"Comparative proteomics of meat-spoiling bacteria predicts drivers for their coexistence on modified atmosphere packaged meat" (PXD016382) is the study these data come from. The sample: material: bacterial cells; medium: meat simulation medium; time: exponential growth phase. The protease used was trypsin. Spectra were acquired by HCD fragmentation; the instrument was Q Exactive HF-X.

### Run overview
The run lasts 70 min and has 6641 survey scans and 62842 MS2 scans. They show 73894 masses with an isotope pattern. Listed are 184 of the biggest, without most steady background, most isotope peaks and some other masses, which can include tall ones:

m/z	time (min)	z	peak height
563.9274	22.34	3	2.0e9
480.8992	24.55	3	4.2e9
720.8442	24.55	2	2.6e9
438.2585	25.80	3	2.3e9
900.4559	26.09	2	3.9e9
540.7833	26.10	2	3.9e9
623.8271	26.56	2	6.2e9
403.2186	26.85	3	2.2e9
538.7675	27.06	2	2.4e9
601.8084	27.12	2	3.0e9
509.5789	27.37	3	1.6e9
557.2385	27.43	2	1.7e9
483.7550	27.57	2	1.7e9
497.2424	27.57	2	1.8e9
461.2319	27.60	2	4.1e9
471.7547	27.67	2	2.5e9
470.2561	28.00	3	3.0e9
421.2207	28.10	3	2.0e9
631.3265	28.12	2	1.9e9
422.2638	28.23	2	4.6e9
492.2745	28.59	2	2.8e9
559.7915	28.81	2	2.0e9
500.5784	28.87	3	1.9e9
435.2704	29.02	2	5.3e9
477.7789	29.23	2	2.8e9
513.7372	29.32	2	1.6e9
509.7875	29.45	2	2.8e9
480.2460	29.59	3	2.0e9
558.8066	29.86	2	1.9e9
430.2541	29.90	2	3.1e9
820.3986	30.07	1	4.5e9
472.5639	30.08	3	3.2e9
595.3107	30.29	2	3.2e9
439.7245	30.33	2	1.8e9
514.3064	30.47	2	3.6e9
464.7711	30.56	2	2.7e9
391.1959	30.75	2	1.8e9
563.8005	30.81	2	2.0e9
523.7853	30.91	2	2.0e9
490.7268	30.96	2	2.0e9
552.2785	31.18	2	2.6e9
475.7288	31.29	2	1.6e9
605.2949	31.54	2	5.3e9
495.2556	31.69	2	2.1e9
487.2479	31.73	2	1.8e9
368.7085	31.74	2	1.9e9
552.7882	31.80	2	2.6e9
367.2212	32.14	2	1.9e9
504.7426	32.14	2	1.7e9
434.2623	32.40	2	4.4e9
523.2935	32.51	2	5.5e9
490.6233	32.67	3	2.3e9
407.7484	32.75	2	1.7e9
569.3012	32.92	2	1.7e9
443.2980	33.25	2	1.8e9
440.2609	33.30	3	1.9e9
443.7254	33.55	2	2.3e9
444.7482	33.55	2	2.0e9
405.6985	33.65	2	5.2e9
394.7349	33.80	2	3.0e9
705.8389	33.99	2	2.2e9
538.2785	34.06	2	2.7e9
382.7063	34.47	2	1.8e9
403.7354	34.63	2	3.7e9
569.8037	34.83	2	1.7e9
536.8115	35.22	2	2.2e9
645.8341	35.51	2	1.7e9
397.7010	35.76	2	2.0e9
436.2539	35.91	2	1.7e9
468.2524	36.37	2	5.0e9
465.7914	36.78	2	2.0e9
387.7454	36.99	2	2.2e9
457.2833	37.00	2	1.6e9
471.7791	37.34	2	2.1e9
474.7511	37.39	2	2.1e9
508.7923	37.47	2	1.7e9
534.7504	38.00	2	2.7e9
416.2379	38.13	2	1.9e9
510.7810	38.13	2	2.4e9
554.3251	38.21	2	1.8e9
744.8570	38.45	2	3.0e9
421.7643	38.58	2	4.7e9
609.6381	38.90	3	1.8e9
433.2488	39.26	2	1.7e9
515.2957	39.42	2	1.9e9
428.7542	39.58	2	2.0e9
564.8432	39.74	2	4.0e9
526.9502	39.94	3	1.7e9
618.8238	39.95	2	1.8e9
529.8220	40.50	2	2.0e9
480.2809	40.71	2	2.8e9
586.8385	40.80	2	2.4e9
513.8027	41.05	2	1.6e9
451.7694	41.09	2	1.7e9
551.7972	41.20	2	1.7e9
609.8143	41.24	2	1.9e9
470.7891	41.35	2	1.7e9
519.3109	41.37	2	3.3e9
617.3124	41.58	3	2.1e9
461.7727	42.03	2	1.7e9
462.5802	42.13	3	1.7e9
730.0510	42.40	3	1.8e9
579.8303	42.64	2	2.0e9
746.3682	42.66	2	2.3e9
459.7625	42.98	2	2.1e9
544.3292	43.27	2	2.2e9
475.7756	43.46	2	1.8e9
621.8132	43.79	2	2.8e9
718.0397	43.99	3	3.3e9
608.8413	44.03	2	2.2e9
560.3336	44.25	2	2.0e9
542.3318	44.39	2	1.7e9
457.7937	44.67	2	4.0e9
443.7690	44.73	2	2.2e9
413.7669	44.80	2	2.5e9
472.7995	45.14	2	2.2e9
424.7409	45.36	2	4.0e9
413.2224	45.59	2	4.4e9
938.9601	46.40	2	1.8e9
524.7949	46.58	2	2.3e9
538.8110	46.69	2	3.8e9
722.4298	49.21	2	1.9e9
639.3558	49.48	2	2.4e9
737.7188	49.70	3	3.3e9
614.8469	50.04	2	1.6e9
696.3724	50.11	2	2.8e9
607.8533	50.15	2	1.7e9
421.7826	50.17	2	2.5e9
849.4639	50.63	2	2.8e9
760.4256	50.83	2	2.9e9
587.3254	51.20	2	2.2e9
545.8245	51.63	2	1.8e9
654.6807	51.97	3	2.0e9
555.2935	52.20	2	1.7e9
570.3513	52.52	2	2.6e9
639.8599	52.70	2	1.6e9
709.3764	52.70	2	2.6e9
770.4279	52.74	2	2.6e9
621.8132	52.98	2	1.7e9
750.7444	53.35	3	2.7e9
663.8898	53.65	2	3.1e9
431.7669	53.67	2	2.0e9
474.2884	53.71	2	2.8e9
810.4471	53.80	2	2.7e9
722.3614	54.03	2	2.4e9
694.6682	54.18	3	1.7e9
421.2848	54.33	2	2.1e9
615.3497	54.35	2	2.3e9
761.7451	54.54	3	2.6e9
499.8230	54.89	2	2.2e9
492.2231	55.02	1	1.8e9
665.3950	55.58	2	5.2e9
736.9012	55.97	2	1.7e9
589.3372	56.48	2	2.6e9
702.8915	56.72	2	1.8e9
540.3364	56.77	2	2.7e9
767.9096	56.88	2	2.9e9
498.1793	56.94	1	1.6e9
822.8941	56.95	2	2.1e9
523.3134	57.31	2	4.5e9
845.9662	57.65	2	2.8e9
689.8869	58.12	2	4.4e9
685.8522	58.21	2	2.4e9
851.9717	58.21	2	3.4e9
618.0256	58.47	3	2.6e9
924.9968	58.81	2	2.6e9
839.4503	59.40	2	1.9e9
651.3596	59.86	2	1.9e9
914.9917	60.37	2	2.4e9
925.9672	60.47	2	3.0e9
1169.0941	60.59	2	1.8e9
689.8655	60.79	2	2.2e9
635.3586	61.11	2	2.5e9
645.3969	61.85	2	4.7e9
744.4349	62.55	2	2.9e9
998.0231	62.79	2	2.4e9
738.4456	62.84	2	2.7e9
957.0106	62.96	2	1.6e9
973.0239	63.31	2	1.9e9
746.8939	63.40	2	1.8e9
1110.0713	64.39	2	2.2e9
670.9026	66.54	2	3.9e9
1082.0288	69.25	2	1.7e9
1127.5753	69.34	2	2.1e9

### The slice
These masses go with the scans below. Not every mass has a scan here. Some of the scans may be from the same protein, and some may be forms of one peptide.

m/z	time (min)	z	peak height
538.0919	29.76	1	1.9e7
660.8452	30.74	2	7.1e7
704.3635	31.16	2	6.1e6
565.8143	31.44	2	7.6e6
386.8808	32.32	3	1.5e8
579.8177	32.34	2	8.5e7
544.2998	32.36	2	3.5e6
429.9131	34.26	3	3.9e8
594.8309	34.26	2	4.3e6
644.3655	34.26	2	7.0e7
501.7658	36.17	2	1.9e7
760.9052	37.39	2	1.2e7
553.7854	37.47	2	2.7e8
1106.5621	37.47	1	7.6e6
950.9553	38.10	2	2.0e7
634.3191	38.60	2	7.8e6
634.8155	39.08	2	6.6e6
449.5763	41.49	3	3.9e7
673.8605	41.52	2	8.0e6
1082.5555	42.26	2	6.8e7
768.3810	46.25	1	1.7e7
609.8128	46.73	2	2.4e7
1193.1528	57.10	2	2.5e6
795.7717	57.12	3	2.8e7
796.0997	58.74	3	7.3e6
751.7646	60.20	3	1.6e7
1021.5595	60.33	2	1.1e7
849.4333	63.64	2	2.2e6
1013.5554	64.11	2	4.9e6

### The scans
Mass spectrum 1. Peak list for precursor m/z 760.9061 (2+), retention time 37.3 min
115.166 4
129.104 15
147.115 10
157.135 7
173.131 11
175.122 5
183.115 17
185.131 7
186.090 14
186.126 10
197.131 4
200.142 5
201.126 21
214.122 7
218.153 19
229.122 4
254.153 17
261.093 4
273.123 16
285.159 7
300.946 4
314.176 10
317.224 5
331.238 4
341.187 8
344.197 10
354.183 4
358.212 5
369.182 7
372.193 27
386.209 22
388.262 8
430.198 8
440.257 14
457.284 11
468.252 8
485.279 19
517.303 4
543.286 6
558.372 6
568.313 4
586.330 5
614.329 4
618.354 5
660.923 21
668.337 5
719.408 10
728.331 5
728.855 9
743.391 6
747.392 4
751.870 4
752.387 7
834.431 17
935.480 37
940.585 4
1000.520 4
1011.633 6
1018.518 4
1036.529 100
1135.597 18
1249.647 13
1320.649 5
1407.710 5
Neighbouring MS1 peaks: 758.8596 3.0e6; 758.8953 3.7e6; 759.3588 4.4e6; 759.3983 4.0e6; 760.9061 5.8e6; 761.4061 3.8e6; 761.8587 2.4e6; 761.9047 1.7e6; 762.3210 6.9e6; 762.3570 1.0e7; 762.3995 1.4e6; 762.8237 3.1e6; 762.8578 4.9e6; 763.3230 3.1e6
What each peak is: 147.12 -> y1; 218.15 -> y2; 317.22 -> y3; 388.26 -> y4; 517.30 -> y5; 618.35 -> y6; 719.41 -> y7; 834.43 -> y8; 935.48 -> y9; 1036.53 -> y10; 1135.60 -> y11; 1249.65 -> y12; 1407.71 -> y14; 201.13 -> b2; 386.21 -> b4; 485.28 -> b5; 586.33 -> b6; 129.10 -> y1-18; 200.14 -> y2-18; 1018.52 -> y10-18; 183.12 -> b2-18; 254.15 -> b3-18; 369.18 -> b4-17; 468.25 -> b5-17; 568.31 -> b6-18; 173.13 -> a2; 358.21 -> a4; 457.28 -> a5; 752.39 -> parent-17(2+); 186.09 -> internal-AN; 186.13 -> internal-NV-28; 214.12 -> internal-NV; 273.12 -> internal-SAN; 285.16 -> internal-ANV; 372.19 -> internal-SANV
Best match: ISANVTTDTTEAVAK
Posterior probability: 99%
Close rivals: n/a

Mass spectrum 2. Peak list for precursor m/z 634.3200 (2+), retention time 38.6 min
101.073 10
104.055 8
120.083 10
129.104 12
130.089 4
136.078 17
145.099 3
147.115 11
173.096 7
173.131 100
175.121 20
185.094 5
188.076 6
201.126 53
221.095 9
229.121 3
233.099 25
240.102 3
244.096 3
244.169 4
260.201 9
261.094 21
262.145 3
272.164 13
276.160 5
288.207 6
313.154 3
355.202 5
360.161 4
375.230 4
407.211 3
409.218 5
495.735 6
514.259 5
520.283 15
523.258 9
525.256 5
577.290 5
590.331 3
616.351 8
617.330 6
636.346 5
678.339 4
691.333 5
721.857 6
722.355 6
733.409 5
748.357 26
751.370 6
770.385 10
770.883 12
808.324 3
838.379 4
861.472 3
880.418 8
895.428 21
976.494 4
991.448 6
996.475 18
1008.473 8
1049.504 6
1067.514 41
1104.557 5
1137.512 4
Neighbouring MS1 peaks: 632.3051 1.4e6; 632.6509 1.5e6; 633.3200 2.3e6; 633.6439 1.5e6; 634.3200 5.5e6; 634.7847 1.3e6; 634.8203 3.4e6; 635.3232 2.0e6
What each peak is: 147.12 -> y1; 260.20 -> y2; 375.23 -> y3; 577.29 -> y5; 691.33 -> y6; 748.36 -> y7; 895.43 -> y8; 996.48 -> y9; 1067.51 -> y10; 201.13 -> b2; 272.16 -> b3; 520.28 -> b5; 129.10 -> y1-18; 130.09 -> y1-17; 1049.50 -> y10-18; 525.26 -> y10-18(2+); 355.20 -> b4-18; 173.13 -> a2; 244.17 -> a3; 145.10 -> internal-AT-28; 173.10 -> internal-AT; 229.12 -> internal-DI; 120.08 -> immonium F
Best match: TVATFGNSDDIK
Posterior probability: 99%
Close rivals: n/a

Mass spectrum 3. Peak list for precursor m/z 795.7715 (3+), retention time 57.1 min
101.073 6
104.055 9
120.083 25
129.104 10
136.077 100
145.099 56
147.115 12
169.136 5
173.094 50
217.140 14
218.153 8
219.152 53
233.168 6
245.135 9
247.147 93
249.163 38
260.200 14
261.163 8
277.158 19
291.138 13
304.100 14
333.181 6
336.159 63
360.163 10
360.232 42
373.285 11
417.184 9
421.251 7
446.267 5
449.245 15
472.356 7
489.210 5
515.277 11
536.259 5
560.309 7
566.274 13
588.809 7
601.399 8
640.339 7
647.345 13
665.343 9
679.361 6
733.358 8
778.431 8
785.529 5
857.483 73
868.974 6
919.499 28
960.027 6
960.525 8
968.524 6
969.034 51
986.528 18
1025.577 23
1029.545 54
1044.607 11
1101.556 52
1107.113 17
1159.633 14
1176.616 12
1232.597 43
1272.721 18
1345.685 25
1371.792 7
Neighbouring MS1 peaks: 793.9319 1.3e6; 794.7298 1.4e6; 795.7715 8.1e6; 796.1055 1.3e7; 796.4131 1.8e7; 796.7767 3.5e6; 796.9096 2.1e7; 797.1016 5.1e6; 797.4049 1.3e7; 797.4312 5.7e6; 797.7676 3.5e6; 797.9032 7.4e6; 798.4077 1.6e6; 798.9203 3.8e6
What each peak is: 147.12 -> y1; 260.20 -> y2; 373.29 -> y3; 472.36 -> y4; 601.40 -> y5; 785.53 -> y7; 1044.61 -> y10; 1159.63 -> y11; 1272.72 -> y12; 1371.79 -> y13; 868.97 -> y16(2+); 919.50 -> y17(2+); 969.03 -> y18(2+); 1025.58 -> y19(2+); 1107.11 -> y20(2+); 173.09 -> b2; 336.16 -> b3; 449.25 -> b4; 129.10 -> y1-18; 960.03 -> y18-18(2+); 960.53 -> y18-17(2+); 145.10 -> a2; 421.25 -> a4; 136.08 -> immonium Y
Best match: TAYIVTNNHVIDGSDAIEVILK
Posterior probability: 99%
Close rivals: n/a

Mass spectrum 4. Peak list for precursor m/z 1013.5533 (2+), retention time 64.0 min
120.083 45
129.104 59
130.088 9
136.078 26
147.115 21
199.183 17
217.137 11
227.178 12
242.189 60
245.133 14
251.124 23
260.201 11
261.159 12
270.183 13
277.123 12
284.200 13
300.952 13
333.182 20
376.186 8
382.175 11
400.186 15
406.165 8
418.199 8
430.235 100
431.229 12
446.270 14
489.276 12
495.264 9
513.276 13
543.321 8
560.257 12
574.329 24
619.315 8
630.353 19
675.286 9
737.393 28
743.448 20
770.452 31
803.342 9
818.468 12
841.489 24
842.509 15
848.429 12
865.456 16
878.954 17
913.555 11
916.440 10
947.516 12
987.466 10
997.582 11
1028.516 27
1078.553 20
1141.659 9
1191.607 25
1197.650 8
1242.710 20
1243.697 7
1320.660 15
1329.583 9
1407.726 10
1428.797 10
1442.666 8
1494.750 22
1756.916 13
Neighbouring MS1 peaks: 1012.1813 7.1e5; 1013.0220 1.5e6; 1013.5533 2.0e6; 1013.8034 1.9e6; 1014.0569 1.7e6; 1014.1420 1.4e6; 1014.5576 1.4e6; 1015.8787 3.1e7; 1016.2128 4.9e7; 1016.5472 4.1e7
What each peak is: 147.12 -> y1; 333.18 -> y3; 430.24 -> y4; 543.32 -> y5; 630.35 -> y6; 842.51 -> y8; 913.56 -> y9; 1141.66 -> y11; 1242.71 -> y12; 1428.80 -> y13; 227.18 -> b2; 284.20 -> b3; 129.10 -> y1-18; 130.09 -> y1-17; 199.18 -> a2
Best match: LIGADQWTDLAVLSIPADK
Posterior probability: 90%
Close rivals: n/a
Probable second peptide in the scan: TASGTISSEIMEATTVIGEK [z=2] - 418.20 -> b5; 446.27 -> y4; 818.47 -> y8; 947.52 -> y9; 1078.55 -> y10; 1407.73 -> y13; 1494.75 -> y14

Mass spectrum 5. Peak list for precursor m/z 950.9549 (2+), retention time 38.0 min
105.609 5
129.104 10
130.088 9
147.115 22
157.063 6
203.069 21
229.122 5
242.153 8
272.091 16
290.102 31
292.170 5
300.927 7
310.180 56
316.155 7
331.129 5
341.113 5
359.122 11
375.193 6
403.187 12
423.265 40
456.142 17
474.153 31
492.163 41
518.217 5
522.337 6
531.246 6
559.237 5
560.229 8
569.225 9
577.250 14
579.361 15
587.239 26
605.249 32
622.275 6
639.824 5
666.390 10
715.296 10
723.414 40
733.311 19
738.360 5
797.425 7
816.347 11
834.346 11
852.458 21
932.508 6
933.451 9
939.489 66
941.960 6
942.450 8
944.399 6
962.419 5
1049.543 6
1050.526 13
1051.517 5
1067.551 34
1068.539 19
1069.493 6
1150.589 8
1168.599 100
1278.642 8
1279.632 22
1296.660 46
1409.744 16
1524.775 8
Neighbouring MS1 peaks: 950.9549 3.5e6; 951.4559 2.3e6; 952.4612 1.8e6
What each peak is: 147.12 -> y1; 310.18 -> y2; 423.27 -> y3; 522.34 -> y4; 579.36 -> y5; 666.39 -> y6; 723.41 -> y7; 852.46 -> y8; 939.49 -> y9; 962.42 -> b9; 129.10 -> y1-18; 130.09 -> y1-17; 292.17 -> y2-18; 942.45 -> parent-17(2+); 272.09 -> internal-DSS-18; 290.10 -> internal-DSS; 331.13 -> internal-EGSG
Best match: NDSSNLETTSEGSGVIYK
Posterior probability: 99%
Close rivals: n/a

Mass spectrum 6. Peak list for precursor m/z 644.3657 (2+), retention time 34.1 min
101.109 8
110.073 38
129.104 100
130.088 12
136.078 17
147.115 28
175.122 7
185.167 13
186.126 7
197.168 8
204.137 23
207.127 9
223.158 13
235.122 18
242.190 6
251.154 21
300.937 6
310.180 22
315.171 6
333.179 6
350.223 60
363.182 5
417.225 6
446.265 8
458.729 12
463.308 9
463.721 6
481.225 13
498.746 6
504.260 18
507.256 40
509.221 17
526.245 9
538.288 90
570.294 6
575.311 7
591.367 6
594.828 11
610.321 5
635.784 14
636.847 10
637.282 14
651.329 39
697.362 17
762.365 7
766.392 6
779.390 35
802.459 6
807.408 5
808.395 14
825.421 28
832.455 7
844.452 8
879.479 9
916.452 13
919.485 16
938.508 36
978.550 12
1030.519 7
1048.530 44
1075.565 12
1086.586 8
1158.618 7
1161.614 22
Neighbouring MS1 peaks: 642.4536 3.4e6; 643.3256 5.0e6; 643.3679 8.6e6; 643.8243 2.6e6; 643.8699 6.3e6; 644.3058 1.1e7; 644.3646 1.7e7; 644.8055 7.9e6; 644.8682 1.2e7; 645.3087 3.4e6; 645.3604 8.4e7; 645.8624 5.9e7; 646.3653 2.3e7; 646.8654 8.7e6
What each peak is: 147.12 -> y1; 310.18 -> y2; 610.32 -> y6; 697.36 -> y7; 825.42 -> y8; 938.51 -> y9; 1075.57 -> y10; 538.29 -> y10(2+); 594.83 -> y11(2+); 350.22 -> b3; 463.31 -> b4; 591.37 -> b5; 879.48 -> b9; 978.55 -> b10; 129.10 -> y1-18; 130.09 -> y1-17; 807.41 -> y8-18; 808.40 -> y8-17; 185.17 -> a2; 223.16 -> internal-LH-28; 251.15 -> internal-LH; 101.11 -> immonium K; 110.07 -> immonium H; 136.08 -> immonium Y
Best match: VLHIQSSGGVYK
Posterior probability: 99%
Close rivals: n/a

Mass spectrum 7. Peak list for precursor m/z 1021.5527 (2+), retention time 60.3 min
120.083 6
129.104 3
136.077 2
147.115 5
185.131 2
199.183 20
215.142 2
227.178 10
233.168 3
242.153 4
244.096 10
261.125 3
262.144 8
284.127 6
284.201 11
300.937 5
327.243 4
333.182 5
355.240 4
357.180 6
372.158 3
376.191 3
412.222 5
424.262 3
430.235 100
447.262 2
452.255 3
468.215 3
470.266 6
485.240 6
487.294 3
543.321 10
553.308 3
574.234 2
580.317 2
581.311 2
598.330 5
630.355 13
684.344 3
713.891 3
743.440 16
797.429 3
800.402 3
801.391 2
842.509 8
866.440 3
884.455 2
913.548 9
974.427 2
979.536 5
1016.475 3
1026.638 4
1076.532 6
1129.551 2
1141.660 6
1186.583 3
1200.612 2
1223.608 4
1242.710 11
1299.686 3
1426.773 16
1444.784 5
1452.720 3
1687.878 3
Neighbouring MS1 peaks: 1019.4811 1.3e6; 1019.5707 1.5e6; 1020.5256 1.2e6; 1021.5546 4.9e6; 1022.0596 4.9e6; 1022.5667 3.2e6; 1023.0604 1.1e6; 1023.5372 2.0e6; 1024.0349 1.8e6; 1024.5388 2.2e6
Against scan 4, this peptide measures about 16.00 Da heavier. Recurring here: scan 4's y3, y4, y5, y6, y8, y9, y11 and y12. Shifted by that mass: scan 4's y13 to 1444.78.
What each peak is: 147.12 -> y1; 262.14 -> y2; 333.18 -> y3; 430.24 -> y4; 543.32 -> y5; 630.36 -> y6; 743.44 -> y7; 842.51 -> y8; 913.55 -> y9; 1026.64 -> y10; 1141.66 -> y11; 1242.71 -> y12; 1444.78 -> y13; 1687.88 -> y15; 227.18 -> b2; 284.20 -> b3; 355.24 -> b4; 470.27 -> b5; 598.33 -> b6; 800.40 -> b7; 1016.48 -> b9; 1200.61 -> b11; 1299.69 -> b12; 129.10 -> y1-18; 412.22 -> y4-18; 1426.77 -> y13-18; 713.89 -> y13-18(2+); 452.26 -> b5-18; 580.32 -> b6-18; 199.18 -> a2; 327.24 -> a4; 185.13 -> internal-LA; 242.15 -> internal-IGA; 244.10 -> internal-DQ; 284.13 -> internal-PAD; 357.18 -> internal-IGAD; 372.16 -> internal-GADQ
Best match: LIGADQW(ox)TDLAVLSIPADK
Posterior probability: 90%
Close rivals: n/a

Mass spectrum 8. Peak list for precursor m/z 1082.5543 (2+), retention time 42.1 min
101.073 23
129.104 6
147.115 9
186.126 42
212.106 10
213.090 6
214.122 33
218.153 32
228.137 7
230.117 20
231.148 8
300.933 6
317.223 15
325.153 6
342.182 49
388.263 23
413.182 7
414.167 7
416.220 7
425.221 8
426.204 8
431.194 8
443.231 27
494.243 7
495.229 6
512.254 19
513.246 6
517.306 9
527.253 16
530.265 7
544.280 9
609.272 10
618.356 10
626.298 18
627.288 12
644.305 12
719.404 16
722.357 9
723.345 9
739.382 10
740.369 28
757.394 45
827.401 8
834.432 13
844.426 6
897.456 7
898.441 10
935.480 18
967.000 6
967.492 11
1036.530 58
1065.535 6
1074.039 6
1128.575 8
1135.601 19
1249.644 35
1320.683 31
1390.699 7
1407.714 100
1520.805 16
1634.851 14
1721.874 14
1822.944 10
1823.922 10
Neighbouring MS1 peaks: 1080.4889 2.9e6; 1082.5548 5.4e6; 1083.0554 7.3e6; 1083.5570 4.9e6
Relative to scan 1, the neutral mass is about 643.30 Da heavier. Shared peaks include scan 1's y6, y7, y8, y9, y10, y11, y12 and y14. Moved by the same mass: scan 1's b2 to 844.43 (b8 here), b5 to 1128.58 (b11 here).
What each peak is: 147.12 -> y1; 218.15 -> y2; 317.22 -> y3; 388.26 -> y4; 517.31 -> y5; 618.36 -> y6; 719.40 -> y7; 834.43 -> y8; 935.48 -> y9; 1036.53 -> y10; 1135.60 -> y11; 1249.64 -> y12; 1320.68 -> y13; 1407.71 -> y14; 1520.81 -> y15; 1634.85 -> y16; 1721.87 -> y17; 1822.94 -> y18; 214.12 -> b2; 342.18 -> b3; 443.23 -> b4; 530.27 -> b5; 644.31 -> b6; 757.39 -> b7; 844.43 -> b8; 1128.58 -> b11; 129.10 -> y1-18; 1390.70 -> y14-17; 967.00 -> y19-18(2+); 967.49 -> y19-17(2+); 325.15 -> b3-17; 425.22 -> b4-18; 426.20 -> b4-17; 512.25 -> b5-18; 626.30 -> b6-18; 627.29 -> b6-17; 739.38 -> b7-18; 740.37 -> b7-17; 827.40 -> b8-17; 897.46 -> b9-18; 898.44 -> b9-17; 186.13 -> a2; 1074.04 -> parent-17(2+); 212.11 -> internal-QT-18; 228.14 -> internal-VQ; 230.12 -> internal-QT; 416.22 -> internal-VQTS; 431.19 -> internal-QTSN; 101.07 -> immonium Q
Best match: NVQTSNISANVTTDTTEAVAK
Posterior probability: 99%
Close rivals: n/a

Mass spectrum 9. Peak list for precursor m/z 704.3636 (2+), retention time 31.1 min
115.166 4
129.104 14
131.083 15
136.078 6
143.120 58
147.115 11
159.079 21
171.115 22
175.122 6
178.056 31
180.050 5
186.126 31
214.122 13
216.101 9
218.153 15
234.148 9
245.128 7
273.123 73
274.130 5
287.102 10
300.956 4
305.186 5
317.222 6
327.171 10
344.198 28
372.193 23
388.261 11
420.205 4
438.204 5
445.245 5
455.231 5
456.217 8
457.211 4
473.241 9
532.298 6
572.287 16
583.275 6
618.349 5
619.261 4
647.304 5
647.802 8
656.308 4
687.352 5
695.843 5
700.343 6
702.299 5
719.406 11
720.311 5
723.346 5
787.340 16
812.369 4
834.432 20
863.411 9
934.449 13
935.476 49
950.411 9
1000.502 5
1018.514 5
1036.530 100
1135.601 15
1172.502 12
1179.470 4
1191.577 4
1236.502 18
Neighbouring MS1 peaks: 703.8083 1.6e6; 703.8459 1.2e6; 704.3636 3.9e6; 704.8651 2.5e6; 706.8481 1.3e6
Relative to scan 1, this peptide measures about 113.09 Da lighter. The peaks in common include scan 1's y3, y4, y6, y7, y8, y9, y10 and y11. Shifted by that mass: scan 1's b4 to 273.12 (b3 here), b5 to 372.19 (b4 here), b6 to 473.24 (b5 here).
What each peak is: 147.12 -> y1; 218.15 -> y2; 317.22 -> y3; 388.26 -> y4; 618.35 -> y6; 719.41 -> y7; 834.43 -> y8; 935.48 -> y9; 1036.53 -> y10; 1135.60 -> y11; 159.08 -> b2; 273.12 -> b3; 372.19 -> b4; 473.24 -> b5; 129.10 -> y1-18; 1018.51 -> y10-18; 455.23 -> b5-18; 456.22 -> b5-17; 131.08 -> a2; 245.13 -> a3; 344.20 -> a4; 445.25 -> a5; 695.84 -> parent-17(2+); 143.12 -> internal-AV-28; 171.12 -> internal-AV; 186.13 -> internal-NV-28; 214.12 -> internal-NV
Best match: SANVTTDTTEAVAK
Posterior probability: 99%
Close rivals: n/a

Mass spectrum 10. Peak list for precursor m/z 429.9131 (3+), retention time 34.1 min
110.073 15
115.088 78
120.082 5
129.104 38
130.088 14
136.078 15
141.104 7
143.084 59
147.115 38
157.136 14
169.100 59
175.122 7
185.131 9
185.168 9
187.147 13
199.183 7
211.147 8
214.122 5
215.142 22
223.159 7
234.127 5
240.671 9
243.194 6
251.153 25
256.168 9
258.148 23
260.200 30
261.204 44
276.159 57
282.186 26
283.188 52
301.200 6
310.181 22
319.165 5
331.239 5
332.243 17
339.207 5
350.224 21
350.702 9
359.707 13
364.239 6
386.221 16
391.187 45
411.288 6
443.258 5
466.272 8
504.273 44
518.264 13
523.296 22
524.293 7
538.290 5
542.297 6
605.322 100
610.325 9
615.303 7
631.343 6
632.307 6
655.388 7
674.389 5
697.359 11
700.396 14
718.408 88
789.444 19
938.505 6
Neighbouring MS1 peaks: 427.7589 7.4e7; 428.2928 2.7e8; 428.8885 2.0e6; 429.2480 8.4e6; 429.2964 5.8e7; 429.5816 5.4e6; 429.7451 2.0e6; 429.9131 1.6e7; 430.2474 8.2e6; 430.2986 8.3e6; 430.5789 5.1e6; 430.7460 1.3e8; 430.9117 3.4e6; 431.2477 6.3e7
Same neutral mass as scan 6, at another charge and at about the same time. Recurring here: scan 6's b3, y1, y2, y6, y7, y9 and y10(2+).
What each peak is: 147.12 -> y1; 310.18 -> y2; 466.27 -> y4; 523.30 -> y5; 610.33 -> y6; 697.36 -> y7; 938.51 -> y9; 538.29 -> y10(2+); 350.22 -> b3; 129.10 -> y1-18; 130.09 -> y1-17; 185.17 -> a2; 110.07 -> immonium H; 136.08 -> immonium Y
Best match: VLHIQSSGGVYK
Posterior probability: 99%
Close rivals: n/a
Probable second peptide in the scan: AALTIDEK [z=2] - 143.08 -> b2; 256.17 -> b3; 276.16 -> y2; 391.19 -> y3; 504.27 -> y4; 605.32 -> y5; 718.41 -> y6; 789.44 -> y7

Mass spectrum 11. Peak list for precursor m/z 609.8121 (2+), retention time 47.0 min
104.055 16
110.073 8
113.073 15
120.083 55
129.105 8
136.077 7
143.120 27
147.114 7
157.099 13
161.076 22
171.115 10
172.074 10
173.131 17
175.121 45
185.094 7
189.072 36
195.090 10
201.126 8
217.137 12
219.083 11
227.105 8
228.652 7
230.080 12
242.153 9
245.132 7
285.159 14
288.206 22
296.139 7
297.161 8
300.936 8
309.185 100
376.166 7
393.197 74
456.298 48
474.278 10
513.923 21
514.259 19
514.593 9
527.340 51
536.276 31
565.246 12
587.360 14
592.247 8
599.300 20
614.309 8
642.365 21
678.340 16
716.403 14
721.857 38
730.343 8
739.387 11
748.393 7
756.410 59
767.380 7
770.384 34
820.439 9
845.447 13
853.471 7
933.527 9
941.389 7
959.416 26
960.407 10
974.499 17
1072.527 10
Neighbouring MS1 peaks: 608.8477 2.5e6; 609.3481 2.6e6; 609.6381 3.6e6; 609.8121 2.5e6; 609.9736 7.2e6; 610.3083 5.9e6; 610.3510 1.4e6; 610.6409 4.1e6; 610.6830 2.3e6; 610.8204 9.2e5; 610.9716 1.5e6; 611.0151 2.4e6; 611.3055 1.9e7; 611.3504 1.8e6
What each peak is: 175.12 -> y1; 474.28 -> y4; 587.36 -> y5; 716.40 -> y6; 845.45 -> y7; 974.50 -> y8; 536.28 -> y9(2+); 245.13 -> b2; 217.14 -> a2; 120.08 -> immonium F
Best match: FPEEEILADR
Posterior probability: 99%
Close rivals: n/a

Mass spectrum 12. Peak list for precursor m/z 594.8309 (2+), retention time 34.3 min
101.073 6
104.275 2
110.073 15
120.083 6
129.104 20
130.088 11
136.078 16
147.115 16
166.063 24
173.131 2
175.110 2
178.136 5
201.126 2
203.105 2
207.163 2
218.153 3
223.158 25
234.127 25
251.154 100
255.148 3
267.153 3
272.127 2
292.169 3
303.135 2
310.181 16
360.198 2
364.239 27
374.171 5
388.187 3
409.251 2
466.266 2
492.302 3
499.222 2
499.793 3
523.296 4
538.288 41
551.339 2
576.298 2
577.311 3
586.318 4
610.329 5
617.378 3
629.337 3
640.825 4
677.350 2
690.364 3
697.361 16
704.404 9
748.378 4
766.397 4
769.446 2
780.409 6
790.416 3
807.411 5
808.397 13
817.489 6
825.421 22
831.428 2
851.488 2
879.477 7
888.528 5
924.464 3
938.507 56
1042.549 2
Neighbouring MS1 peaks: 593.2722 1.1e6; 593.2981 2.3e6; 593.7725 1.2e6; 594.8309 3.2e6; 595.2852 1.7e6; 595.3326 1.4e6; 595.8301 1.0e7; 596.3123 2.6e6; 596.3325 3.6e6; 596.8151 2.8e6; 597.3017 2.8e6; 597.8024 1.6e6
Compared with scan 6, this peptide measures about 99.07 Da lighter. The two peak together, so the shorter may have broken off the longer in the ion source. Recurring here: scan 6's y1, y2, y6, y7, y8, y9 and y10(2+). Shifted by that mass: that scan's b3 to 251.15 (b2 here), b4 to 364.24 (b3 here), b5 to 492.30 (b4 here), b9 to 780.41 (b8 here), b10 to 879.48 (b9 here).
What each peak is: 147.12 -> y1; 310.18 -> y2; 409.25 -> y3; 523.30 -> y5; 610.33 -> y6; 697.36 -> y7; 825.42 -> y8; 938.51 -> y9; 538.29 -> y10(2+); 251.15 -> b2; 364.24 -> b3; 492.30 -> b4; 780.41 -> b8; 879.48 -> b9; 1042.55 -> b10; 129.10 -> y1-18; 130.09 -> y1-17; 292.17 -> y2-18; 807.41 -> y8-18; 808.40 -> y8-17; 223.16 -> a2; 851.49 -> a9; 586.32 -> parent-17(2+); 303.14 -> internal-QSS; 101.07 -> immonium Q; 110.07 -> immonium H; 136.08 -> immonium Y
Best match: LHIQSSGGVYK
Posterior probability: 99%
Close rivals: n/a

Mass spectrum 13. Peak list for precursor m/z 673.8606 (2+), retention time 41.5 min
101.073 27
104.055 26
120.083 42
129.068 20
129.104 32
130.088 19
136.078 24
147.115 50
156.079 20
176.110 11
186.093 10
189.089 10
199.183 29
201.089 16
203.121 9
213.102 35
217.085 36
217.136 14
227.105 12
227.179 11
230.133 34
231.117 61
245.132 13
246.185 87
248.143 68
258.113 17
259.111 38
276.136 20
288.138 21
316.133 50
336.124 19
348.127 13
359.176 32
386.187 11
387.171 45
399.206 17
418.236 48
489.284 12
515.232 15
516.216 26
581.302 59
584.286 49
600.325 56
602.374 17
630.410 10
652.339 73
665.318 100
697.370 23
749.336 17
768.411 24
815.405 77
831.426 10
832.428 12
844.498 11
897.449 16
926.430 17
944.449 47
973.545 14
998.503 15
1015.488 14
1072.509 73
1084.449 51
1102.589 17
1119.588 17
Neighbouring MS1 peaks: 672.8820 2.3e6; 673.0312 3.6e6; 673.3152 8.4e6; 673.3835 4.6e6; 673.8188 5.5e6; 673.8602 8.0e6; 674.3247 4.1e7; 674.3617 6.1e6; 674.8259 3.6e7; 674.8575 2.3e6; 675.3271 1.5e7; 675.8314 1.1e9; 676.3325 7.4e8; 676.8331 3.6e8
Against scan 11, this peptide measures about 128.10 Da heavier. The peaks in common include scan 11's b2. Moved by the same mass, divided by the ion's charge: scan 11's y4 to 602.37 (y5 here), y6 to 844.50 (y7 here), y7 to 973.55 (y8 here), y8 to 1102.59 (y9 here), y9(2+) to 600.33 (y10(2+) here).
What each peak is: 147.12 -> y1; 489.28 -> y4; 602.37 -> y5; 844.50 -> y7; 973.55 -> y8; 1102.59 -> y9; 600.33 -> y10(2+); 245.13 -> b2; 129.10 -> y1-18; 130.09 -> y1-17; 217.14 -> a2; 120.08 -> immonium F
Best match: FPEEEILADRK
Posterior probability: 99%
Close rivals: n/a
Probable second peptide in the scan: QFGAEYAYGDVK [z=2] - 246.19 -> y2; 276.14 -> b2; 418.24 -> y4; 581.30 -> y5; 652.34 -> y6; 815.41 -> y7; 944.45 -> y8; 1015.49 -> y9; 1072.51 -> y10

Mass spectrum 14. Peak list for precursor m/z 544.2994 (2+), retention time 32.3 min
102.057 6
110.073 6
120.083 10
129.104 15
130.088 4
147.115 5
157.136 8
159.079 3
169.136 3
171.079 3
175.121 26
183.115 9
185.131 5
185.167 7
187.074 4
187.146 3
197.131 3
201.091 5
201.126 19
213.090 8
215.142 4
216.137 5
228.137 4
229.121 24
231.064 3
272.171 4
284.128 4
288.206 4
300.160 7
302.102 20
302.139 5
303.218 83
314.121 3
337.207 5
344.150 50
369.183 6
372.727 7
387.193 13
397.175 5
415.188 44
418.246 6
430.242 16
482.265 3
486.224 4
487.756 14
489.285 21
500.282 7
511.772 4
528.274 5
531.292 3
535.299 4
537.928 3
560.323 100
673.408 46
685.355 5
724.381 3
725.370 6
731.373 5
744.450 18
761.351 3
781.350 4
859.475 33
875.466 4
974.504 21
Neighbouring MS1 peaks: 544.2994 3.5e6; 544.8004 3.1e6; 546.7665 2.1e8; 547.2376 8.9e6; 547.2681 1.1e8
What each peak is: 175.12 -> y1; 303.22 -> y2; 418.25 -> y3; 489.29 -> y4; 560.32 -> y5; 673.41 -> y6; 337.21 -> y6(2+); 744.45 -> y7; 372.73 -> y7(2+); 859.48 -> y8; 430.24 -> y8(2+); 974.50 -> y9; 487.76 -> y9(2+); 229.12 -> b2; 344.15 -> b3; 415.19 -> b4; 528.27 -> b5; 397.18 -> b4-18; 201.13 -> a2; 387.19 -> a4; 500.28 -> a5; 157.14 -> internal-AI-28; 159.08 -> internal-DA-28; 185.13 -> internal-AI; 187.07 -> internal-DA; 231.06 -> internal-DD; 300.16 -> internal-DAI; 302.10 -> internal-DDA
Best match: LDDAIAADKR
Posterior probability: 99%
Close rivals: n/a

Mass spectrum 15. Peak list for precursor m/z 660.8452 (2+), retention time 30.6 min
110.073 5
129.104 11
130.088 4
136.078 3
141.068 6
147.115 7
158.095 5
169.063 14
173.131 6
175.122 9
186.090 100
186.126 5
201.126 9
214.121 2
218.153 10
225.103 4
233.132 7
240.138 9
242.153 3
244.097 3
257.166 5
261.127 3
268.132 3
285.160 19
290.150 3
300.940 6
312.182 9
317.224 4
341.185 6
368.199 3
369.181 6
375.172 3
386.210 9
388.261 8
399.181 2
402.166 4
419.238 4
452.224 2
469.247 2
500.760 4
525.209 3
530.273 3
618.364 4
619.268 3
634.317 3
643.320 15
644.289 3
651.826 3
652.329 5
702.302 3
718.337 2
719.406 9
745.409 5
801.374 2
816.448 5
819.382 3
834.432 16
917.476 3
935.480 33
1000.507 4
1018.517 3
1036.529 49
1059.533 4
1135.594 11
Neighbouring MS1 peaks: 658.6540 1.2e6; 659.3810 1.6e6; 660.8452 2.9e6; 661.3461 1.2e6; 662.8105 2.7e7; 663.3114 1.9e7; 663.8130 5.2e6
Against scan 9, the neutral mass is about 87.04 Da lighter. The peaks in common include that scan's y2, y3, y4, y7, y8, y9, y10 and y11. Moved by the same mass: scan 9's b3 to 186.09 (b2 here), b4 to 285.16 (b3 here), b5 to 386.21 (b4 here).
What each peak is: 147.12 -> y1; 218.15 -> y2; 317.22 -> y3; 388.26 -> y4; 719.41 -> y7; 834.43 -> y8; 935.48 -> y9; 1036.53 -> y10; 1135.59 -> y11; 186.09 -> b2; 285.16 -> b3; 386.21 -> b4; 129.10 -> y1-18; 130.09 -> y1-17; 201.13 -> y2-17; 917.48 -> y9-18; 1018.52 -> y10-18; 169.06 -> b2-17; 268.13 -> b3-17; 368.20 -> b4-18; 369.18 -> b4-17; 469.25 -> b5-18; 158.10 -> a2; 257.17 -> a3; 652.33 -> parent-17(2+); 186.13 -> internal-NV-28; 214.12 -> internal-NV; 242.15 -> internal-AVA
Best match: ANVTTDTTEAVAK
Posterior probability: 99%
Close rivals: n/a

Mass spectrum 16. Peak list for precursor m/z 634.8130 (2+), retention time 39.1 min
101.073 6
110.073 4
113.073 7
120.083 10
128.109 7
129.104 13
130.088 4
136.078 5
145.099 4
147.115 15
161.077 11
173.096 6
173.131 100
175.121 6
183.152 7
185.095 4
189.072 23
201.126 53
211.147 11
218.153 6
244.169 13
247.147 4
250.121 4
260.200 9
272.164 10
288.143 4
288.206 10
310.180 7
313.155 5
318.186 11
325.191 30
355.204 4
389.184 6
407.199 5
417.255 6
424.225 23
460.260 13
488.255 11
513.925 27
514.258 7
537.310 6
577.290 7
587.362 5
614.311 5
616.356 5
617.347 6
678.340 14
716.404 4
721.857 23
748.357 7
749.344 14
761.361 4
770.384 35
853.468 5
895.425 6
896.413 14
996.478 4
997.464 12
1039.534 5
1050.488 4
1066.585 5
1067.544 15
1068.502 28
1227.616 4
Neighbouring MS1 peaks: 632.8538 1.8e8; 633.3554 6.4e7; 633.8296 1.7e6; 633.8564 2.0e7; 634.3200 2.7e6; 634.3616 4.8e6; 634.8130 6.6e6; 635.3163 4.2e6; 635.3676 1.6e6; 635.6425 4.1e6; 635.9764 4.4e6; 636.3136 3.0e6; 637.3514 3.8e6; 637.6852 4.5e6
Against scan 2, this peptide measures about 0.99 Da heavier. The peaks in common include scan 2's b2, b3, y1, y2 and y5. Moved by the same mass: scan 2's y7 to 749.34, y8 to 896.41, y9 to 997.46, y10 to 1068.50.
What each peak is: 147.12 -> y1; 260.20 -> y2; 577.29 -> y5; 749.34 -> y7; 896.41 -> y8; 997.46 -> y9; 1068.50 -> y10; 201.13 -> b2; 272.16 -> b3; 129.10 -> y1-18; 130.09 -> y1-17; 1050.49 -> y10-18; 355.20 -> b4-18; 761.36 -> b8-18; 173.13 -> a2; 244.17 -> a3; 145.10 -> internal-AT-28; 173.10 -> internal-AT; 120.08 -> immonium F
Best match: TVATFGN(deam)SDDIK
Posterior probability: 95%
Close rivals: n/a

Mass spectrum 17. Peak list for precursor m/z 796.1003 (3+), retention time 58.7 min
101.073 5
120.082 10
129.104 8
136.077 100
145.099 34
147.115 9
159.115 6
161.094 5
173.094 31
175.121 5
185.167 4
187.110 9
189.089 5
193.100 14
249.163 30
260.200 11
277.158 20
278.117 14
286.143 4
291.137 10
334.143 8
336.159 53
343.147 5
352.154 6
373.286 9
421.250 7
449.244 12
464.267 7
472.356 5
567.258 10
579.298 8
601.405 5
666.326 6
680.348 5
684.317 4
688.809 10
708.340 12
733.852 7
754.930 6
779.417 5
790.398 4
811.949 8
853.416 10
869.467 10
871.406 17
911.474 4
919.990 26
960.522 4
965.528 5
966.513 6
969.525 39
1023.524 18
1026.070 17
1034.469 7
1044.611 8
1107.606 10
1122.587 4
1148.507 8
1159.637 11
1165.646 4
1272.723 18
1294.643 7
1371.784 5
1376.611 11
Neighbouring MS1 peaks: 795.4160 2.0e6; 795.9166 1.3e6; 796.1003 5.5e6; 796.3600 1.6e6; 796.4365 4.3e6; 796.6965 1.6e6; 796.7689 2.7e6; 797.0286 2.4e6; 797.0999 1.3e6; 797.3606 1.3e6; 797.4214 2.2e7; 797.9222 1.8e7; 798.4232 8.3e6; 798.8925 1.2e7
Against scan 3, the neutral mass is about 0.99 Da heavier. Shared peaks include that scan's y2, y3, y4, y5, y10, y11, y12 and y13. Shifted by that mass, divided by the ion's charge: scan 3's y16(2+) to 869.47, y17(2+) to 919.99, y18(2+) to 969.53, y19(2+) to 1026.07, y20(2+) to 1107.61.
What each peak is: 147.12 -> y1; 260.20 -> y2; 373.29 -> y3; 472.36 -> y4; 601.41 -> y5; 1044.61 -> y10; 1159.64 -> y11; 1272.72 -> y12; 1371.78 -> y13; 754.93 -> y14(2+); 811.95 -> y15(2+); 869.47 -> y16(2+); 919.99 -> y17(2+); 969.53 -> y18(2+); 1026.07 -> y19(2+); 1107.61 -> y20(2+); 173.09 -> b2; 336.16 -> b3; 449.24 -> b4; 129.10 -> y1-18; 911.47 -> y17-17(2+); 960.52 -> y18-18(2+); 145.10 -> a2; 421.25 -> a4; 249.16 -> internal-YI-28; 277.16 -> internal-YI; 286.14 -> internal-IDG; 464.27 -> internal-NHVI; 136.08 -> immonium Y
Best match: TAYIVTN(deam)NHVIDGSDAIEVILK
Posterior probability: 85%
Close rivals: TAYIVTNN(deam)HVIDGSDAIEVILK [15%]

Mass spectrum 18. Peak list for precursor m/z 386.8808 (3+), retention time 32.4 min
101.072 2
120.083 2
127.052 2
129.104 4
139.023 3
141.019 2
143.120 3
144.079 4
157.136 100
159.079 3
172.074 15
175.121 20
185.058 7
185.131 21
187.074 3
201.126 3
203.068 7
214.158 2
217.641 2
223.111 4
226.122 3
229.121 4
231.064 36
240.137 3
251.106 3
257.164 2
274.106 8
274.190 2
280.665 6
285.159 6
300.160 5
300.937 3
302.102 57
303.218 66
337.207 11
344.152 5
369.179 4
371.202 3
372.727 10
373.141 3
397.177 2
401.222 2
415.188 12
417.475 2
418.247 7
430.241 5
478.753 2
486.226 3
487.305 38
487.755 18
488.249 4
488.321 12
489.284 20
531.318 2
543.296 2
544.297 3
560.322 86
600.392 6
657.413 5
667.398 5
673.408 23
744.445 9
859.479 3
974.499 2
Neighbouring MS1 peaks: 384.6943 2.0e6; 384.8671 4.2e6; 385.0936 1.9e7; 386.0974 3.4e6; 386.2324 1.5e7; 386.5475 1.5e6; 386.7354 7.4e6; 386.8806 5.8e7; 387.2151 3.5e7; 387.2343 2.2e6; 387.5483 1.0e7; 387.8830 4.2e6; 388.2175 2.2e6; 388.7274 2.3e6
Compared with scan 14, the neutral mass is about 71.04 Da heavier. Recurring here: scan 14's y6, y6(2+), y7, y7(2+), y8, y8(2+), y9 and y9(2+). Moved by the same mass: scan 14's b2 to 300.16 (b3 here), b3 to 415.19 (b4 here), b4 to 486.23 (b5 here).
What each peak is: 175.12 -> y1; 303.22 -> y2; 418.25 -> y3; 489.28 -> y4; 560.32 -> y5; 280.67 -> y5(2+); 673.41 -> y6; 337.21 -> y6(2+); 744.45 -> y7; 372.73 -> y7(2+); 859.48 -> y8; 430.24 -> y8(2+); 974.50 -> y9; 487.76 -> y9(2+); 544.30 -> y10(2+); 185.13 -> b2; 300.16 -> b3; 415.19 -> b4; 486.23 -> b5; 401.22 -> y3-17; 543.30 -> y5-17; 478.75 -> y9-18(2+); 397.18 -> b4-18; 157.14 -> a2; 159.08 -> internal-DA-28; 187.07 -> internal-DA; 201.13 -> internal-LD-28; 203.07 -> internal-DD-28; 229.12 -> internal-LD; 231.06 -> internal-DD; 302.10 -> internal-DDA; 344.15 -> internal-LDD
Best match: ALDDAIAADKR
Posterior probability: 99%
Close rivals: n/a
Probable second peptide in the scan: NGIVNVR [z=2] - 172.07 -> b2; 274.19 -> y2; 285.16 -> b3; 487.31 -> y4; 600.39 -> y5; 657.41 -> y6

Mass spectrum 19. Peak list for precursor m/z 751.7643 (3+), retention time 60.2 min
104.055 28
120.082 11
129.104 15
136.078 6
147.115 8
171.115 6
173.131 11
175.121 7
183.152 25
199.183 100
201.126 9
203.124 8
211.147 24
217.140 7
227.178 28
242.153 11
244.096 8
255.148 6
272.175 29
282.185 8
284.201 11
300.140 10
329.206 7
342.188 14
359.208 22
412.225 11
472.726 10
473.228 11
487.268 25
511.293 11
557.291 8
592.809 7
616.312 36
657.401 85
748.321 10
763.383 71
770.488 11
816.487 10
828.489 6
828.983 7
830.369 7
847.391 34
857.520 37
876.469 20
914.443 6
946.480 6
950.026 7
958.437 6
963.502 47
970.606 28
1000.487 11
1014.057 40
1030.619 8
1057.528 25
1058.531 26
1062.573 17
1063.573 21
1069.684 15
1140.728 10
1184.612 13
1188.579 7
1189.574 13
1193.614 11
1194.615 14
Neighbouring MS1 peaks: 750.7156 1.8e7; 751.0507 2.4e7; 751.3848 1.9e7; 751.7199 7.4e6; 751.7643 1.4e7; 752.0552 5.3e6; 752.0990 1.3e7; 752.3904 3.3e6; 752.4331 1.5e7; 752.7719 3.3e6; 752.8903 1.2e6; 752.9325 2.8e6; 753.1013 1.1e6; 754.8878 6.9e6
Relative to scan 4, the neutral mass is about 227.18 Da heavier. Shared peaks include that scan's b2, b3 and y1. Shifted by that mass: that scan's y4 to 657.40 (y6 here), y5 to 770.49 (y7 here), y6 to 857.52 (y8 here), y8 to 1069.68 (y10 here).
What each peak is: 147.12 -> y1; 657.40 -> y6; 329.21 -> y6(2+); 770.49 -> y7; 857.52 -> y8; 970.61 -> y9; 1069.68 -> y10; 828.49 -> y15(2+); 950.03 -> y17(2+); 1014.06 -> y19(2+); 227.18 -> b2; 284.20 -> b3; 1000.49 -> b9; 1184.61 -> b11; 129.10 -> y1-18; 199.18 -> a2; 242.15 -> internal-IGA; 244.10 -> internal-GAD; 282.19 -> internal-IPA; 412.23 -> internal-PADK; 511.29 -> internal-PADKV; 828.98 -> y15(2+)+i
Best match: LIGADQWTDLAVLSIPADKVK
Posterior probability: 99%
Close rivals: n/a

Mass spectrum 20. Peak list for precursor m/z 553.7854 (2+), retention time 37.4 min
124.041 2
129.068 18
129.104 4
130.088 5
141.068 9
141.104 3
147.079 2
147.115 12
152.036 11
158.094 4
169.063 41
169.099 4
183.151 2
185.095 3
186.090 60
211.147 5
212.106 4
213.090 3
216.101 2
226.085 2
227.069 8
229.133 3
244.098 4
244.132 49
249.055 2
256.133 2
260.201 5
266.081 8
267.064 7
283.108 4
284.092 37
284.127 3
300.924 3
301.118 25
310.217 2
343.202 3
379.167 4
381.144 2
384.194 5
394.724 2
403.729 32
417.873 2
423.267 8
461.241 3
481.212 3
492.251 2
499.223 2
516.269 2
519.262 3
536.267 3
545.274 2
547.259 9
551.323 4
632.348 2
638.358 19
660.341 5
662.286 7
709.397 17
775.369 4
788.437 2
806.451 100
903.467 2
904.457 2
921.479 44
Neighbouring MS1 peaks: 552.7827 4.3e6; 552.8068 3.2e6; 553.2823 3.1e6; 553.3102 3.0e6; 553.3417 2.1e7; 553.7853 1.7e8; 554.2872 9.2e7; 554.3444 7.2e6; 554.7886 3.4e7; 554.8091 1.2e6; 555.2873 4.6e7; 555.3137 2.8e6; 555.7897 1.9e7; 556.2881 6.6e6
What each peak is: 147.12 -> y1; 260.20 -> y2; 423.27 -> y3; 551.32 -> y4; 638.36 -> y5; 709.40 -> y6; 806.45 -> y7; 403.73 -> y7(2+); 921.48 -> y8; 461.24 -> y8(2+); 186.09 -> b2; 301.12 -> b3; 129.10 -> y1-18; 130.09 -> y1-17; 788.44 -> y7-18; 394.72 -> y7-18(2+); 903.47 -> y8-18; 904.46 -> y8-17; 516.27 -> y9-18(2+); 169.06 -> b2-17; 283.11 -> b3-18; 284.09 -> b3-17; 381.14 -> b4-17; 158.09 -> a2; 545.27 -> parent-17(2+); 141.10 -> internal-PA-28; 169.10 -> internal-PA; 185.10 -> internal-DP-28; 213.09 -> internal-DP; 216.10 -> internal-SQ; 244.10 -> internal-QD; 256.13 -> internal-PAS; 284.13 -> internal-DPA; 379.17 -> internal-SQY; 384.19 -> internal-PASQ; 492.25 -> internal-SQYL; 547.26 -> internal-PASQY; 660.34 -> internal-PASQYL
Best match: GQDPASQYLK
Posterior probability: 99%
Close rivals: n/a

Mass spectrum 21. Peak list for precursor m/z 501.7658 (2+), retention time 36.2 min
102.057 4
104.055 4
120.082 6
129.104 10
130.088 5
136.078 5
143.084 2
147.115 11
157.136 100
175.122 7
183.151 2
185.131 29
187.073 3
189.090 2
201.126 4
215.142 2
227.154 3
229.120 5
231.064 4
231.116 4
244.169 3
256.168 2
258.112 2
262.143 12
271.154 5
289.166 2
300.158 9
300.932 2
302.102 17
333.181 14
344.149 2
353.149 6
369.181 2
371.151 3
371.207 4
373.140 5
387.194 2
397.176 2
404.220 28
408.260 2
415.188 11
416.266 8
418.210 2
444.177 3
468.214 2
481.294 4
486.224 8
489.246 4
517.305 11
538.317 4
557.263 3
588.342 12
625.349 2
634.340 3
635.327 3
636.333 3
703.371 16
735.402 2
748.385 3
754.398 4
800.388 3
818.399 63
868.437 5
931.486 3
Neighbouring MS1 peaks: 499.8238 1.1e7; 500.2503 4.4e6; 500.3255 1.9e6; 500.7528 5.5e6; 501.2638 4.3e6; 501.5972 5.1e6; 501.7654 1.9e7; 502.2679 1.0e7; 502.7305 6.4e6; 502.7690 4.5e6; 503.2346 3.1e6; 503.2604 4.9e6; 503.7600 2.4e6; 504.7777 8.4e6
Compared with scan 18, this peptide measures about 156.10 Da lighter. The peaks in common include that scan's b2, b3, b4 and b5. Shifted by that mass: that scan's y2 to 147.12 (y1 here), y3 to 262.14 (y2 here), y4 to 333.18 (y3 here), y5 to 404.22 (y4 here), y6 to 517.31 (y5 here).
What each peak is: 147.12 -> y1; 262.14 -> y2; 333.18 -> y3; 404.22 -> y4; 517.31 -> y5; 588.34 -> y6; 703.37 -> y7; 818.40 -> y8; 931.49 -> y9; 185.13 -> b2; 300.16 -> b3; 415.19 -> b4; 486.22 -> b5; 129.10 -> y1-18; 130.09 -> y1-17; 387.19 -> y4-17; 800.39 -> y8-18; 397.18 -> b4-18; 468.21 -> b5-18; 157.14 -> a2; 143.08 -> internal-AA; 187.07 -> internal-DA; 201.13 -> internal-LD-28; 229.12 -> internal-LD; 231.06 -> internal-DD; 256.17 -> internal-AIA; 258.11 -> internal-AAD; 302.10 -> internal-DDA; 344.15 -> internal-LDD
Best match: ALDDAIAADK
Posterior probability: 99%
Close rivals: n/a
Probable second peptide in the scan: RNPIGSENMSGLAR [z=3] - 175.12 -> y1; 271.15 -> b2; 416.27 -> y4; 481.29 -> b4; 538.32 -> b5; 625.35 -> b6; 634.34 -> y6; 748.39 -> y7; 754.40 -> b7; 868.44 -> b8

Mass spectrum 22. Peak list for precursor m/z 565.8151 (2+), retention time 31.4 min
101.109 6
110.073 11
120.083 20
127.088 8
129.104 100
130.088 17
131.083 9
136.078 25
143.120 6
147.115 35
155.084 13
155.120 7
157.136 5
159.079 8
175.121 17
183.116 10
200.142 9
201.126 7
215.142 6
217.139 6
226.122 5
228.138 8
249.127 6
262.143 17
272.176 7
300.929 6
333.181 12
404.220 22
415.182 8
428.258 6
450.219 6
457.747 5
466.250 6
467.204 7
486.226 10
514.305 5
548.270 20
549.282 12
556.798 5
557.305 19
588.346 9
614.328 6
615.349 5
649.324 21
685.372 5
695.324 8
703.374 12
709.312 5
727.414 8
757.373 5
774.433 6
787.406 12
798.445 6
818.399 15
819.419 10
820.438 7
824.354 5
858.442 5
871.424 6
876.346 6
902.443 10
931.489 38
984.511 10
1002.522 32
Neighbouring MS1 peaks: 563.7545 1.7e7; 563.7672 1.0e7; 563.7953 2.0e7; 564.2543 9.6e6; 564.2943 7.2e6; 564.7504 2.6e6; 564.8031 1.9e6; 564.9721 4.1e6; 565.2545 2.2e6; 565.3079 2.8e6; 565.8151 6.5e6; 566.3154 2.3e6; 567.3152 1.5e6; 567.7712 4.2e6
Compared with scan 21, this peptide measures about 128.10 Da heavier. Recurring here: that scan's y1, y2, y3, y4, y6, y7, y8 and y9. Moved by the same mass: scan 21's b3 to 428.26 (b4 here), b5 to 614.33 (b6 here).
What each peak is: 147.12 -> y1; 262.14 -> y2; 333.18 -> y3; 404.22 -> y4; 588.35 -> y6; 703.37 -> y7; 818.40 -> y8; 931.49 -> y9; 466.25 -> y9(2+); 1002.52 -> y10; 200.14 -> b2; 428.26 -> b4; 614.33 -> b6; 727.41 -> b7; 798.45 -> b8; 984.51 -> b10; 129.10 -> y1-18; 130.09 -> y1-17; 183.12 -> b2-17; 101.11 -> a1; 557.31 -> parent-17(2+)
Best match: KALDDAIAADK
Posterior probability: 99%
Close rivals: n/a

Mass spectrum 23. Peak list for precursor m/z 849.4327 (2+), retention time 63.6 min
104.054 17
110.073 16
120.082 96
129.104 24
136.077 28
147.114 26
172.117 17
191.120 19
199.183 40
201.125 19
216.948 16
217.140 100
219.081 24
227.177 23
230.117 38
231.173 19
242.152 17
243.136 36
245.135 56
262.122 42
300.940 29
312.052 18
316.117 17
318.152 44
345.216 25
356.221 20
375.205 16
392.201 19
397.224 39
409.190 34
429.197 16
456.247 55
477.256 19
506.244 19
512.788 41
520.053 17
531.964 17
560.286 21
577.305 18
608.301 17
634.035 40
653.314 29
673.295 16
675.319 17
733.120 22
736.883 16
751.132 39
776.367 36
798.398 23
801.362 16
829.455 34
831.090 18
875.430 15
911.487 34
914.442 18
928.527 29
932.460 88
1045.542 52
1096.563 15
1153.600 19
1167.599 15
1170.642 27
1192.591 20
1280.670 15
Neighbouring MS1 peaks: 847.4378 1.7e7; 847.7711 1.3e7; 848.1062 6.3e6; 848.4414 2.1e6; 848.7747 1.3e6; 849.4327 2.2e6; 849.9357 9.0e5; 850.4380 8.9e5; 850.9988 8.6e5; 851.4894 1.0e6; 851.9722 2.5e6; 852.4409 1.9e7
What each peak is: 397.22 -> y3; 560.29 -> y4; 675.32 -> y5; 776.37 -> y6; 875.43 -> y7; 932.46 -> y8; 1045.54 -> y9; 1192.59 -> y10; 245.14 -> b2; 392.20 -> b3; 506.24 -> b4; 653.31 -> b5; 242.15 -> y2-18; 243.14 -> y2-17; 914.44 -> y8-18; 217.14 -> a2; 375.21 -> internal-IFN; 409.19 -> internal-FNF; 104.05 -> immonium M; 110.07 -> immonium H; 120.08 -> immonium F; 136.08 -> immonium Y
Best match: MIFNFIGVTDYHQL
Posterior probability: 85%
Close rivals: MIFNFIGVTDYHQI [15%]

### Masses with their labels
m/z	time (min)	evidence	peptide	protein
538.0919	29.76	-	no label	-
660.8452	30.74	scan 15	ANVTTDTTEAVAK	Trypsin-like peptidase domain-containing protein (A0AAW9KCJ5)
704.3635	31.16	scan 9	SANVTTDTTEAVAK	Trypsin-like peptidase domain-containing protein (A0AAW9KCJ5)
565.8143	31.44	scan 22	KALDDAIAADK	Trypsin-like peptidase domain-containing protein (A0AAW9KCJ5)
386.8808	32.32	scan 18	ALDDAIAADKR	Trypsin-like peptidase domain-containing protein (A0AAW9KCJ5)
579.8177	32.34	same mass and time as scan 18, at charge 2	ALDDAIAADKR	Trypsin-like peptidase domain-containing protein (A0AAW9KCJ5)
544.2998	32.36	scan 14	LDDAIAADKR	Trypsin-like peptidase domain-containing protein (A0AAW9KCJ5)
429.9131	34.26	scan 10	VLHIQSSGGVYK	azoR
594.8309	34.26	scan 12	LHIQSSGGVYK	azoR
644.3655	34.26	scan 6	VLHIQSSGGVYK	azoR
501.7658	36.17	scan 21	ALDDAIAADK	Trypsin-like peptidase domain-containing protein (A0AAW9KCJ5)
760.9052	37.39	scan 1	ISANVTTDTTEAVAK	Trypsin-like peptidase domain-containing protein (A0AAW9KCJ5)
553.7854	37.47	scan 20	GQDPASQYLK	azoR
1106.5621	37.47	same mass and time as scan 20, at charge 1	GQDPASQYLK	azoR
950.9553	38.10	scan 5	NDSSNLETTSEGSGVIYK	a variant or close relative of Trypsin-like peptidase domain-containing protein (A0AAW9KCJ5)
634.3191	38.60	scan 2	TVATFGNSDDIK	Trypsin-like peptidase domain-containing protein (A0AAW9KCJ5)
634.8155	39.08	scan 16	TVATFGN(deam)SDDIK	Trypsin-like peptidase domain-containing protein (A0AAW9KCJ5)
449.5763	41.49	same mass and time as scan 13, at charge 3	FPEEEILADRK	Trypsin-like peptidase domain-containing protein (A0AAW9KCJ5)
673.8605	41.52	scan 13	FPEEEILADRK	Trypsin-like peptidase domain-containing protein (A0AAW9KCJ5)
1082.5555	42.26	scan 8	NVQTSNISANVTTDTTEAVAK	Trypsin-like peptidase domain-containing protein (A0AAW9KCJ5)
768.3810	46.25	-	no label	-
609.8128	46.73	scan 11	FPEEEILADR	Trypsin-like peptidase domain-containing protein (A0AAW9KCJ5)
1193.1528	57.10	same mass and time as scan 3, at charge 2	TAYIVTNNHVIDGSDAIEVILK	Trypsin-like peptidase domain-containing protein (A0AAW9KCJ5)
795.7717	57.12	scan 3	TAYIVTNNHVIDGSDAIEVILK	Trypsin-like peptidase domain-containing protein (A0AAW9KCJ5)
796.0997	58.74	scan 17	TAYIVTN(deam)NHVIDGSDAIEVILK (site uncertain)	Trypsin-like peptidase domain-containing protein (A0AAW9KCJ5)
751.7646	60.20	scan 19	LIGADQWTDLAVLSIPADKVK	Trypsin-like peptidase domain-containing protein (A0AAW9KCJ5)
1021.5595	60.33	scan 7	LIGADQW(ox)TDLAVLSIPADK	Trypsin-like peptidase domain-containing protein (A0AAW9KCJ5)
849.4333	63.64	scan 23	MIFNFIGVTDYHQL	azoR
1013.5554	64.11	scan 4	LIGADQWTDLAVLSIPADK	Trypsin-like peptidase domain-containing protein (A0AAW9KCJ5)

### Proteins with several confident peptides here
- Scans 1, 2, 3, 4, 5, 7, 8, 9, 11, 13, 14, 15, 16, 17, 18, 19, 21 and 22: 15 peptides of Trypsin-like peptidase domain-containing protein (RAK27_14345, A0AAW9KCJ5) or of its close relatives.
- Scans 6, 10, 12, 20 and 23: 4 peptides of FMN dependent NADH:quinone oxidoreductase (azoR, A0AAW9JPA9). These scans cover residues 141-176 of its 206 residues.